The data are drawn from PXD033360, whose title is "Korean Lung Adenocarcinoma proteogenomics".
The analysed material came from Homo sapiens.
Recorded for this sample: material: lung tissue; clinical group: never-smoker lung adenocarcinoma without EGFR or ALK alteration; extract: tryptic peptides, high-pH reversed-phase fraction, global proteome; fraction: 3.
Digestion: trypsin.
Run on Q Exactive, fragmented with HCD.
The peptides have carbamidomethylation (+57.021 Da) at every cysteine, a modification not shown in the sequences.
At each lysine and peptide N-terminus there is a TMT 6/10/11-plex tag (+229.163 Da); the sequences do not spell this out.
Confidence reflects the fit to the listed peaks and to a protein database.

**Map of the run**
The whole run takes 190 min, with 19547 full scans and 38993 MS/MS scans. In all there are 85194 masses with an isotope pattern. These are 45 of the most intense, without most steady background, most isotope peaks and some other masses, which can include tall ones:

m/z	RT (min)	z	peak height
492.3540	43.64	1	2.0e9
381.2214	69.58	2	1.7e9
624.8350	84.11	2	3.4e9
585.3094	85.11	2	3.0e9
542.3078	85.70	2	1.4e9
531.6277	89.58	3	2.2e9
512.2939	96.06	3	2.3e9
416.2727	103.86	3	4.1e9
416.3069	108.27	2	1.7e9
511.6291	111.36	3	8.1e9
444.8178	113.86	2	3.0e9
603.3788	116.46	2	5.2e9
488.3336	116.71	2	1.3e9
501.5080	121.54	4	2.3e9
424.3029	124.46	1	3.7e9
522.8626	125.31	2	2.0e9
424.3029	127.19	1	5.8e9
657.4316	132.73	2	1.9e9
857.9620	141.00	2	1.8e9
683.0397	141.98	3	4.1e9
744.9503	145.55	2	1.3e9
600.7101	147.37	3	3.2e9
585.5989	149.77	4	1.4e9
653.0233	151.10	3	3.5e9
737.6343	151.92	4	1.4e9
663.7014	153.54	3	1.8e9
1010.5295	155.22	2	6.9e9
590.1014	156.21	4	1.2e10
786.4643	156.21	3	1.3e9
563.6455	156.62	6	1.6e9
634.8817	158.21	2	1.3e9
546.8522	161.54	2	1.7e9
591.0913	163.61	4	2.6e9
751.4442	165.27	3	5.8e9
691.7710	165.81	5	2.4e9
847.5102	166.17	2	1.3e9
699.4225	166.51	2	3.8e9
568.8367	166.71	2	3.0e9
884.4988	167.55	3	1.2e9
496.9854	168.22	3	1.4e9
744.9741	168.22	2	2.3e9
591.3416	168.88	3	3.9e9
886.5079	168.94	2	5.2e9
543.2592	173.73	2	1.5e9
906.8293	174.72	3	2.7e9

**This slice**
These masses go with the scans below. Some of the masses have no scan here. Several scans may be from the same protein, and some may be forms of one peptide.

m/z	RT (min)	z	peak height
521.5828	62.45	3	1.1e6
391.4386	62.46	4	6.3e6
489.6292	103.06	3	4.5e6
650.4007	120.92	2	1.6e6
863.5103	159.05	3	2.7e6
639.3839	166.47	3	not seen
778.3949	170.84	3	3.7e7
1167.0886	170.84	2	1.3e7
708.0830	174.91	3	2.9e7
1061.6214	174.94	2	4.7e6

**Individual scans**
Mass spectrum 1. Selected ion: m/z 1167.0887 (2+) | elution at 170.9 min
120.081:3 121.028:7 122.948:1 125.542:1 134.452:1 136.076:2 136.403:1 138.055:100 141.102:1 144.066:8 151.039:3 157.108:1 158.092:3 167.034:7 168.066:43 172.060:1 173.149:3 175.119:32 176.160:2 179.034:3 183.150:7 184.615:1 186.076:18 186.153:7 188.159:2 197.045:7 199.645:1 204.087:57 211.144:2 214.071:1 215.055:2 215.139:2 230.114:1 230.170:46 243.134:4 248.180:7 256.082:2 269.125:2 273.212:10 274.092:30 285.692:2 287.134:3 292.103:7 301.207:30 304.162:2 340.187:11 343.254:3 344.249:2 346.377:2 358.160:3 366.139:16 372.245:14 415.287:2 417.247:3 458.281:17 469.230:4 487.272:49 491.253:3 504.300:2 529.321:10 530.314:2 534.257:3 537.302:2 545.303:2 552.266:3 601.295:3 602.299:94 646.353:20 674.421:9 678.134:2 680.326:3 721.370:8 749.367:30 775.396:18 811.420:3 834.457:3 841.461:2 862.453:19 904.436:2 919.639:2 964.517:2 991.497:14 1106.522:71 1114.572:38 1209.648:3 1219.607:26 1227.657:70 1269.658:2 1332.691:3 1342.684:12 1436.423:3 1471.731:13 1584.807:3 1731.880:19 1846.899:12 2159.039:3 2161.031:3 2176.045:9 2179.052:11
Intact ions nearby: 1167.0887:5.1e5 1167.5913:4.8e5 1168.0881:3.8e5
Best hit: AADDFLEDLPLEETGAIER
Chance of being right: 99%
Runners-up: none in contention
Peak labels:
- 120.081: imm F
- 157.108: y1-H2O
- 158.092: y1-NH3
- 175.119: y1
- 183.150: int. LP-CO
- 211.144: int. LP
- 215.139: int. LE-CO
- 230.114: int. TGA
- 230.170: intact tag
- 243.134: int. LE
- 273.212: a1
- 287.134: y2-NH3
- 301.207: b1
- 304.162: y2
- 340.187: int. PLE
- 344.249: a2
- 358.160: int. LED
- 372.245: b2
- 417.247: y3
- 469.230: int. PLEE
- 487.272: b3
- 545.303: y5
- 602.299: b4
- 646.353: y6
- 721.370: a5
- 749.367: b5
- 775.396: y7
- 834.457: a6
- 862.453: b6
- 904.436: y8
- 991.497: b7
- 1106.522: b8
- 1114.572: y10
- 1209.648: y11-H2O
- 1219.607: b9
- 1227.657: y11
- 1342.684: y12
- 1471.731: y13
- 1584.807: y14
- 1731.880: y15
- 1846.899: y16

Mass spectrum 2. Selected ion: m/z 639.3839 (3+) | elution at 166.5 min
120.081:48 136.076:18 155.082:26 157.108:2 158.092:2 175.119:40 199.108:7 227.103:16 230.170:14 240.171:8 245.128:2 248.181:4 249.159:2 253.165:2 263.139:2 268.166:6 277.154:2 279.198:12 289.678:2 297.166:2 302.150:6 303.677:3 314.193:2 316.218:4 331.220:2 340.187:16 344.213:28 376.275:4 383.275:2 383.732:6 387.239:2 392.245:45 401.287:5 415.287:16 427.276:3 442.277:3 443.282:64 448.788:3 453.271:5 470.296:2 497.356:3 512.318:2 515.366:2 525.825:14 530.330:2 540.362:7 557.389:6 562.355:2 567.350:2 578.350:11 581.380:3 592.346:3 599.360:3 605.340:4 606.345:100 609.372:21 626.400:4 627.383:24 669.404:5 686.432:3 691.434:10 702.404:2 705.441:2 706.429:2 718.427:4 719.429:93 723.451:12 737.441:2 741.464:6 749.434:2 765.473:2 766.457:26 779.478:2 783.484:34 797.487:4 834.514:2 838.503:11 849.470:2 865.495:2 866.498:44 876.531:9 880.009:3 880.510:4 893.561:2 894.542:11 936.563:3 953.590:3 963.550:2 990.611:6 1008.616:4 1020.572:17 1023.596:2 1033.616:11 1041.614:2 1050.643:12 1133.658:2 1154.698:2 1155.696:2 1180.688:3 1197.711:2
Best hit: NVYLFPGIPELLRR
Chance of being right: 99%
Runners-up: none in contention
Peak labels:
- 120.081: imm F
- 136.076: imm Y
- 155.082: int. PG
- 157.108: y1-H2O
- 158.092: y1-NH3
- 175.119: y1
- 199.108: int. PE-CO
- 227.103: int. PE
- 230.170: intact tag
- 245.128: int. FP
- 249.159: int. YL-CO
- 263.139: int. VY
- 268.166: int. PGI
- 277.154: int. YL
- 279.198: y4²⁺
- 302.150: int. FPG
- 314.193: y2-NH3
- 316.218: a1
- 331.220: y2
- 340.187: int. IPE
- 344.213: b1
- 383.275: int. LLR
- 383.732: y6-NH3²⁺
- 392.245: y6²⁺
- 415.287: a2
- 427.276: y3-NH3
- 443.282: b2
- 448.788: y7²⁺
- 453.271: int. IPEL
- 512.318: int. ELLR
- 525.825: y9²⁺
- 540.362: y4-NH3
- 557.389: y4
- 578.350: a3
- 599.360: y10²⁺
- 606.345: b3
- 609.372: int. PELLR
- 669.404: y5-NH3
- 686.432: y5
- 691.434: a4
- 702.404: b4-NH3
- 719.429: b4
- 765.473: y6-H2O
- 766.457: y6-NH3
- 783.484: y6
- 838.503: a5
- 849.470: b5-NH3
- 866.498: b5
- 936.563: y8-NH3
- 953.590: y8
- 963.550: b6
- 1020.572: b7
- 1033.616: y9-NH3
- 1050.643: y9
- 1133.658: b8
- 1180.688: y10-NH3
- 1197.711: y10

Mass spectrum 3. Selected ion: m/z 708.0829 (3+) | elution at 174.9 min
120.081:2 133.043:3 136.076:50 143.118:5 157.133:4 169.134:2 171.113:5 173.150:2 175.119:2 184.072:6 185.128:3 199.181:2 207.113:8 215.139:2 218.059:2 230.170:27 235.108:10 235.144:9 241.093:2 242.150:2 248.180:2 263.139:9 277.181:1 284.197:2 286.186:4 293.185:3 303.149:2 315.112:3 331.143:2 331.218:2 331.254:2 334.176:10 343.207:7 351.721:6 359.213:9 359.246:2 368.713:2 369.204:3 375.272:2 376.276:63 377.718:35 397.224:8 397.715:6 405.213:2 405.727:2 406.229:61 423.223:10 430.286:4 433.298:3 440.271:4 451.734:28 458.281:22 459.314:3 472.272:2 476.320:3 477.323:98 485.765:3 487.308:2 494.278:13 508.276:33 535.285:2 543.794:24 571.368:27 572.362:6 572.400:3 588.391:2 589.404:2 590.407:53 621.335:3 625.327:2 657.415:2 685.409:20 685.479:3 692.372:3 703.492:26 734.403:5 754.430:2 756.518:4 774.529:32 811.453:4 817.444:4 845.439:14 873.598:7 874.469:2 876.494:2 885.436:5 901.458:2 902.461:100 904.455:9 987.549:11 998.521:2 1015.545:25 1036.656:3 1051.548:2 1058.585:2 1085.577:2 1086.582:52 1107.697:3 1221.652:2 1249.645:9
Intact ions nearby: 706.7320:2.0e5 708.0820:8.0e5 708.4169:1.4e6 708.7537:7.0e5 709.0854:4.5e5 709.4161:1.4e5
Best hit: EVLNCGIAYVALLTK
Chance of being right: 99%
Runners-up: none in contention
Peak labels:
- 133.043: imm C(cam)
- 136.076: imm Y
- 143.118: int. GI-CO
- 157.133: int. IA-CO
- 171.113: int. GI
- 185.128: int. IA
- 207.113: int. AY-CO
- 215.139: int. LT
- 218.059: int. CG
- 230.170: intact tag
- 235.108: int. AY
- 235.144: int. YV-CO
- 242.150: int. GIA
- 263.139: int. YV
- 284.197: int. VAL
- 331.143: int. CGI
- 331.218: a1
- 334.176: int. AYV
- 359.213: b1
- 359.246: y1-NH3
- 376.276: y1
- 405.213: int. GIAY
- 430.286: a2
- 440.271: b2-H2O
- 458.281: b2
- 459.314: y2-H2O
- 477.323: y2
- 571.368: b3
- 572.400: y3-H2O
- 590.407: y3
- 657.415: a4
- 685.409: b4
- 685.479: y4-H2O
- 703.492: y4
- 756.518: y5-H2O
- 774.529: y5
- 817.444: a5
- 845.439: b5
- 873.598: y6
- 874.469: a6
- 885.436: b6-NH3
- 902.461: b6
- 987.549: a7
- 998.521: b7-NH3
- 1015.545: b7
- 1036.656: y7
- 1058.585: a8
- 1086.582: b8
- 1107.697: y8
- 1221.652: a9
- 1249.645: b9

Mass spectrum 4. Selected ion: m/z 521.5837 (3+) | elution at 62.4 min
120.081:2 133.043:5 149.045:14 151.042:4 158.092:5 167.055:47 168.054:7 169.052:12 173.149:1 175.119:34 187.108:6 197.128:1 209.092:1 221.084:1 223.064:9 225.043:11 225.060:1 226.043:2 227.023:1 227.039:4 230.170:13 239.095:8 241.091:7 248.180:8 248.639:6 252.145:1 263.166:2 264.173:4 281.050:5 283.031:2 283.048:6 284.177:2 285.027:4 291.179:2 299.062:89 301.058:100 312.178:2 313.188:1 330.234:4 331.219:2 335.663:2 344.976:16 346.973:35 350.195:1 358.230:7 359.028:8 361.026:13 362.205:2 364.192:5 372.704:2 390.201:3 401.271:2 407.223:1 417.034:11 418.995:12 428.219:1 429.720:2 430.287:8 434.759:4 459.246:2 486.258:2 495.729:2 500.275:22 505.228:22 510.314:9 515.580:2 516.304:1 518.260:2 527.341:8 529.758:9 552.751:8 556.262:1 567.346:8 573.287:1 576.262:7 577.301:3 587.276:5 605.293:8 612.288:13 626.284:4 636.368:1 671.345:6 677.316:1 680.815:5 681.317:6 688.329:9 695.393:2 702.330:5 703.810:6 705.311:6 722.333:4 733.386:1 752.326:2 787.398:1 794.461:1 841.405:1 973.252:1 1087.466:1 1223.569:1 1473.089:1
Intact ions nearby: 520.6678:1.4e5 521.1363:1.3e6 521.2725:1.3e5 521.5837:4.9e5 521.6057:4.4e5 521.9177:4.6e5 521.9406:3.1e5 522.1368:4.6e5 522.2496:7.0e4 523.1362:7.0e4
Best hit: CDAERENFHR
Chance of being right: 99%
Runners-up: none in contention
Peak labels:
- 120.081: imm F
- 133.043: imm C(cam)
- 158.092: y1-NH3
- 175.119: y1
- 230.170: intact tag
- 312.178: y2
- 362.205: a1
- 390.201: b1
- 429.720: y6²⁺
- 459.246: y3
- 495.729: b6²⁺
- 505.228: b2
- 515.580: parent-H2O³⁺
- 529.758: y8²⁺
- 552.751: b7²⁺
- 556.262: y4-NH3
- 573.287: y4
- 576.262: b3
- 587.276: y9²⁺
- 626.284: b8²⁺
- 677.316: a4
- 702.330: y5
- 705.311: b4
- 841.405: y6-NH3
- 1087.466: b7-NH3

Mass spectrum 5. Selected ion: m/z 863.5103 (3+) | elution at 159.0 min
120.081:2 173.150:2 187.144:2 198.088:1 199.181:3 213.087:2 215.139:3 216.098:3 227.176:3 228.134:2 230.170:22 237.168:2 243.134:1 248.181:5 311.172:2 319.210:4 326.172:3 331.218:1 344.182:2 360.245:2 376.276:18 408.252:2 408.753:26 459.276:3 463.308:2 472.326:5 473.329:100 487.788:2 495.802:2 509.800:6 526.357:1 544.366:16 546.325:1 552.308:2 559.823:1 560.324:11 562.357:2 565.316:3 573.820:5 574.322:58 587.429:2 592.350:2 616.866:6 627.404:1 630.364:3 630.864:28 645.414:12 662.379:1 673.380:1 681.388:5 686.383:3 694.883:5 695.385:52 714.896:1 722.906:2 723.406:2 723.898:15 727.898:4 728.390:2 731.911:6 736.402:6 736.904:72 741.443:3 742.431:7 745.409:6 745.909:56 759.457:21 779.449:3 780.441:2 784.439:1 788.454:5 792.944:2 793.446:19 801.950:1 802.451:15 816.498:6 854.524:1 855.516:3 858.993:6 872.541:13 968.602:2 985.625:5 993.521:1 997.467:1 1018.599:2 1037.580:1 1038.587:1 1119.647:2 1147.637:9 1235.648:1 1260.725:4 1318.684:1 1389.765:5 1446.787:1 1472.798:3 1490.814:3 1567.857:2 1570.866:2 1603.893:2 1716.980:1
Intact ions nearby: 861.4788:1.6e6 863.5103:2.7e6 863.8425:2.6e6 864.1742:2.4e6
Best hit: KNDTTEIETLLLNTAPK
Chance of being right: 99%
Runners-up: none in contention
Peak labels:
- 187.144: int. TL-CO
- 198.088: int. NT-H2O
- 199.181: int. LL-CO
- 215.139: int. TL
- 216.098: int. NT
- 227.176: int. LL
- 228.134: int. LN
- 230.170: intact tag
- 237.168: y2²⁺
- 243.134: int. EI
- 326.172: int. TEI-H2O
- 344.182: int. TEI
- 376.276: y1
- 408.753: b3²⁺
- 459.276: b4²⁺
- 473.329: y2
- 509.800: b5²⁺
- 526.357: y3-H2O
- 544.366: y3
- 565.316: b6-H2O²⁺
- 574.322: b6²⁺
- 587.429: b1
- 627.404: y4-H2O
- 630.864: b7²⁺
- 645.414: y4
- 686.383: b8-H2O²⁺
- 695.385: b8²⁺
- 736.904: b9-H2O²⁺
- 741.443: y5-H2O
- 742.431: y5-NH3
- 745.909: b9²⁺
- 759.457: y5
- 793.446: b10-H2O²⁺
- 802.451: b10²⁺
- 816.498: b3
- 854.524: y6-H2O
- 855.516: y6-NH3
- 858.993: b11²⁺
- 872.541: y6
- 968.602: y7-NH3
- 985.625: y7
- 1018.599: b5
- 1119.647: a6
- 1147.637: b6
- 1260.725: b7
- 1389.765: b8
- 1472.798: b9-H2O
- 1490.814: b9
- 1603.893: b10
- 1716.980: b11

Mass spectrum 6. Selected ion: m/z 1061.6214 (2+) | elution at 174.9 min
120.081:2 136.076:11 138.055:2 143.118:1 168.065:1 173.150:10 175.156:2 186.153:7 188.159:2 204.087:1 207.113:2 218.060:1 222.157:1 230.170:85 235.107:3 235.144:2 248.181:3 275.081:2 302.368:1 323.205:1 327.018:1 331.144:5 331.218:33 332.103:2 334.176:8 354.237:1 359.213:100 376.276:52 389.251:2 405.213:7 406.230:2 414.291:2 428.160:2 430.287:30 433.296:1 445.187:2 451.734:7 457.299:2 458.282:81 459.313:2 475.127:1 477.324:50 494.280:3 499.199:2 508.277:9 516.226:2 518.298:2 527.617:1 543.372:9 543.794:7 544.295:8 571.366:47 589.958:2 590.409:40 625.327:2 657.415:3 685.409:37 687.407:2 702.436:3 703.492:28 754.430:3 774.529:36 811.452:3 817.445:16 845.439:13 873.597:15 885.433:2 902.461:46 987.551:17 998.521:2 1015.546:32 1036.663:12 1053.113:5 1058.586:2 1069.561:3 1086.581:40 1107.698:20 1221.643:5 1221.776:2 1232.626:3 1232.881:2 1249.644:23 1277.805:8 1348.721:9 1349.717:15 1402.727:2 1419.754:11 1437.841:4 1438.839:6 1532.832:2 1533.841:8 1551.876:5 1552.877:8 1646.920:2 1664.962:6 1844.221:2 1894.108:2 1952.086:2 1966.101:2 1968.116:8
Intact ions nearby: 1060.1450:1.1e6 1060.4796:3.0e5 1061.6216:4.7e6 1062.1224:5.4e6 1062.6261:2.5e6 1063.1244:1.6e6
Same neutral mass as scan 3, at another charge and at about the same time. Recurring here: scan 3's y1, y2, y3, y4, y5, y6, y7 and y8.
Best hit: EVLNCGIAYVALLTK
Chance of being right: 99%
Runners-up: none in contention
Peak labels:
- 136.076: imm Y
- 207.113: int. AY-CO
- 218.060: int. CG
- 230.170: intact tag
- 235.107: int. AY
- 275.081: int. NC
- 331.144: int. CGI
- 331.218: a1
- 332.103: int. NCG
- 334.176: int. AYV
- 359.213: b1
- 376.276: y1
- 405.213: int. GIAY
- 430.287: a2
- 445.187: int. LNCG
- 458.282: b2
- 459.313: y2-H2O
- 477.324: y2
- 543.372: a3
- 571.366: b3
- 590.409: y3
- 657.415: a4
- 685.409: b4
- 703.492: y4
- 774.529: y5
- 817.445: a5
- 845.439: b5
- 873.597: y6
- 885.433: b6-NH3
- 902.461: b6
- 987.551: a7
- 998.521: b7-NH3
- 1015.546: b7
- 1036.663: y7
- 1053.113: parent-NH3²⁺
- 1058.586: a8
- 1069.561: b8-NH3
- 1086.581: b8
- 1107.698: y8
- 1221.643: a9
- 1232.626: b9-NH3
- 1249.644: b9
- 1277.805: y10
- 1348.721: b10
- 1349.717: b10 isotope
- 1402.727: b11-NH3
- 1419.754: b11
- 1437.841: y11
- 1438.839: y11 isotope
- 1532.832: b12
- 1551.876: y12
- 1552.877: y12 isotope
- 1664.962: y13

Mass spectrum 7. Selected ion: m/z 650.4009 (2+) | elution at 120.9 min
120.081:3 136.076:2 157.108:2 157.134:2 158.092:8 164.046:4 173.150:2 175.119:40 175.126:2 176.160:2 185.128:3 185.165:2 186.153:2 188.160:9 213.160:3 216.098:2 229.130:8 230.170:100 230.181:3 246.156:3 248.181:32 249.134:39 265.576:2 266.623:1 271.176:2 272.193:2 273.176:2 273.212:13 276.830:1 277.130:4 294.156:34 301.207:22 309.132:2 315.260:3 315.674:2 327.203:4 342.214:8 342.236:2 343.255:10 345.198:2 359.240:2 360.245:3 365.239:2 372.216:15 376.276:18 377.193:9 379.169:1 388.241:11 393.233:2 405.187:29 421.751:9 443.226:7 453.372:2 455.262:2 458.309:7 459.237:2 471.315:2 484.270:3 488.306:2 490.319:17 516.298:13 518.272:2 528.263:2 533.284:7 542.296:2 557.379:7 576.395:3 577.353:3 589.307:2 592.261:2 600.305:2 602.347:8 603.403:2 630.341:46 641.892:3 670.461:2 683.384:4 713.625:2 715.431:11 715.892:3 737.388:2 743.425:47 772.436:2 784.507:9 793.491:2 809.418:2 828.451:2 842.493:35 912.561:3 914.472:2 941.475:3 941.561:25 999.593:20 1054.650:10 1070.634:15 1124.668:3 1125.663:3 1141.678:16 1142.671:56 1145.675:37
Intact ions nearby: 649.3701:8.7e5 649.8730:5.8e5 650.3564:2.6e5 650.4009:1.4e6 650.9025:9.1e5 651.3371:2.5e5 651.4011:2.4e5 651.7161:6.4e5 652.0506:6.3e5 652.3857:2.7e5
Best hit: ASQNLVVLAR
Chance of being right: 99%
Runners-up: none in contention
Peak labels:
- 157.108: y1-H2O
- 158.092: y1-NH3
- 175.119: y1
- 229.130: y2-NH3
- 230.170: intact tag
- 246.156: y2
- 273.212: a1
- 301.207: b1
- 327.203: int. NLV
- 342.214: y3-NH3
- 359.240: y3
- 360.245: a2
- 388.241: b2
- 443.226: int. SQNL
- 455.262: int. QNLV
- 458.309: y4
- 488.306: a3
- 516.298: b3
- 557.379: y5
- 602.347: a4
- 630.341: b4
- 641.892: parent-NH3²⁺
- 670.461: y6
- 715.431: a5
- 743.425: b5
- 784.507: y7
- 842.493: b6
- 912.561: y8
- 941.561: b7
- 999.593: y9
- 1054.650: b8

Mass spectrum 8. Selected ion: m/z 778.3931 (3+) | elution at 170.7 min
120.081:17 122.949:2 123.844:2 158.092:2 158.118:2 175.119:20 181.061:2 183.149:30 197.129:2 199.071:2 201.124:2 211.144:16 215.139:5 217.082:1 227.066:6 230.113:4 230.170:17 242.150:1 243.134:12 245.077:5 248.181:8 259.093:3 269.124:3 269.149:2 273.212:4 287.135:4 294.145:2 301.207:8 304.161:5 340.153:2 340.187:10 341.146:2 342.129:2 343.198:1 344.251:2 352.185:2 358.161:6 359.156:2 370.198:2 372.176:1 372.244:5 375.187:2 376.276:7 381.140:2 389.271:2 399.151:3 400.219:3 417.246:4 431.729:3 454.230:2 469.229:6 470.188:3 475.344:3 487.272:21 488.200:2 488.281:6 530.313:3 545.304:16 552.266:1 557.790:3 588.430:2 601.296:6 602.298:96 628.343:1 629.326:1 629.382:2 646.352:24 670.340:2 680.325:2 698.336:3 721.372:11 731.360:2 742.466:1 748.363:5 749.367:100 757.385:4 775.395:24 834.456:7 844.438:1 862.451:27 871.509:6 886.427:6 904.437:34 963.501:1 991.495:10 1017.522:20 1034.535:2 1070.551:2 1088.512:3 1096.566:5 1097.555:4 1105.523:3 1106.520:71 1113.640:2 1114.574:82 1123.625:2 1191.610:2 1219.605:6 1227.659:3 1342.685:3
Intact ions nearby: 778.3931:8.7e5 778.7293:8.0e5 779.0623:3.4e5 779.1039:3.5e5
Same neutral mass as scan 1, in a different charge state and at about the same time. The peaks in common include scan 1's y3, y5, y6, y7, y8, y10, y11 and y12.
Best hit: AADDFLEDLPLEETGAIER
Chance of being right: 99%
Runners-up: none in contention
Peak labels:
- 120.081: imm F
- 158.092: y1-NH3
- 175.119: y1
- 183.149: int. LP-CO
- 211.144: int. LP
- 215.139: int. LE-CO
- 217.082: int. ED-CO
- 227.066: int. ED-H2O
- 230.113: int. TGA
- 230.170: intact tag
- 242.150: int. GAI
- 243.134: int. LE
- 245.077: int. ED
- 259.093: int. EE
- 273.212: a1
- 287.135: y2-NH3
- 301.207: b1
- 304.161: y2
- 340.153: int. LED-H2O
- 340.187: int. PLE
- 343.198: int. TGAI
- 344.251: a2
- 358.161: int. LED
- 359.156: int. ETGA
- 372.176: int. LEE
- 372.244: b2
- 400.219: y3-NH3
- 417.246: y3
- 469.229: int. PLEE
- 487.272: b3
- 488.281: y4
- 545.304: y5
- 557.790: y10²⁺
- 602.298: b4
- 628.343: y6-H2O
- 629.326: y6-NH3
- 646.352: y6
- 721.372: a5
- 731.360: b5-H2O
- 749.367: b5
- 757.385: y7-H2O
- 775.395: y7
- 834.456: a6
- 844.438: b6-H2O
- 862.451: b6
- 886.427: y8-H2O
- 904.437: y8
- 963.501: a7
- 991.495: b7
- 1017.522: y9
- 1088.512: b8-H2O
- 1096.566: y10-H2O
- 1097.555: y10-NH3
- 1106.520: b8
- 1114.574: y10
- 1191.610: a9
- 1219.605: b9
- 1227.659: y11
- 1342.685: y12

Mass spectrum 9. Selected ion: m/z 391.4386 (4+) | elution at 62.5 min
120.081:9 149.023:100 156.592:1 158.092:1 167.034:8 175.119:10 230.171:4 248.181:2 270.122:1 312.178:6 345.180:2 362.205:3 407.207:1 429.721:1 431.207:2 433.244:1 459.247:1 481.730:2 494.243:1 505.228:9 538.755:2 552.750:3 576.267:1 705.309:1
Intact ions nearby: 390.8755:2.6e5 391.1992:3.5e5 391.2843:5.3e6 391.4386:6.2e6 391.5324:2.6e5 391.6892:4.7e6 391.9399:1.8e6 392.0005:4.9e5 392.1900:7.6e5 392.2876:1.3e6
The same neutral mass as scan 4, at another charge and at about the same time. Recurring here: that scan's b2, b3, b4, b7²⁺, y1, y2, y3 and y6²⁺.
Best hit: CDAERENFHR
Chance of being right: 99%
Runners-up: none in contention
Peak labels:
- 120.081: imm F
- 156.592: y2²⁺
- 158.092: y1-NH3
- 175.119: y1
- 230.171: intact tag
- 312.178: y2
- 362.205: a1
- 429.721: y6²⁺
- 431.207: b5²⁺
- 459.247: y3
- 494.243: y7²⁺
- 505.228: b2
- 552.750: b7²⁺
- 576.267: b3
- 705.309: b4

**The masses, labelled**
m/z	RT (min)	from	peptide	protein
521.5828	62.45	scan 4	CDAERENFHR	UNC45A
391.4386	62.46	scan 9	CDAERENFHR	UNC45A
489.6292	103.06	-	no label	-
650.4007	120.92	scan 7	ASQNLVVLAR	UNC45A
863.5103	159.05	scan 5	KNDTTEIETLLLNTAPK	IFI44L
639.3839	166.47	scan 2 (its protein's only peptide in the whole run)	NVYLFPGIPELLRR	FLAD1 (rests on one peptide)
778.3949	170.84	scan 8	AADDFLEDLPLEETGAIER	IFI44L
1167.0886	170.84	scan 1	AADDFLEDLPLEETGAIER	IFI44L
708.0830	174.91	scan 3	EVLNCGIAYVALLTK	IFI44L
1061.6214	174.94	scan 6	EVLNCGIAYVALLTK	IFI44L

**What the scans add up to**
- Scans 1, 3, 5, 6 and 8: 3 peptides of Interferon-induced protein 44-like (IFI44L, Q53G44). These scans cover residues 90-106, 345-359 and 428-446 of its 452 residues.
- Scans 4, 7 and 9: 2 peptides of Protein unc-45 homolog A (UNC45A, Q9H3U1). These scans cover residues 174-183 and 384-393 of its 944 residues.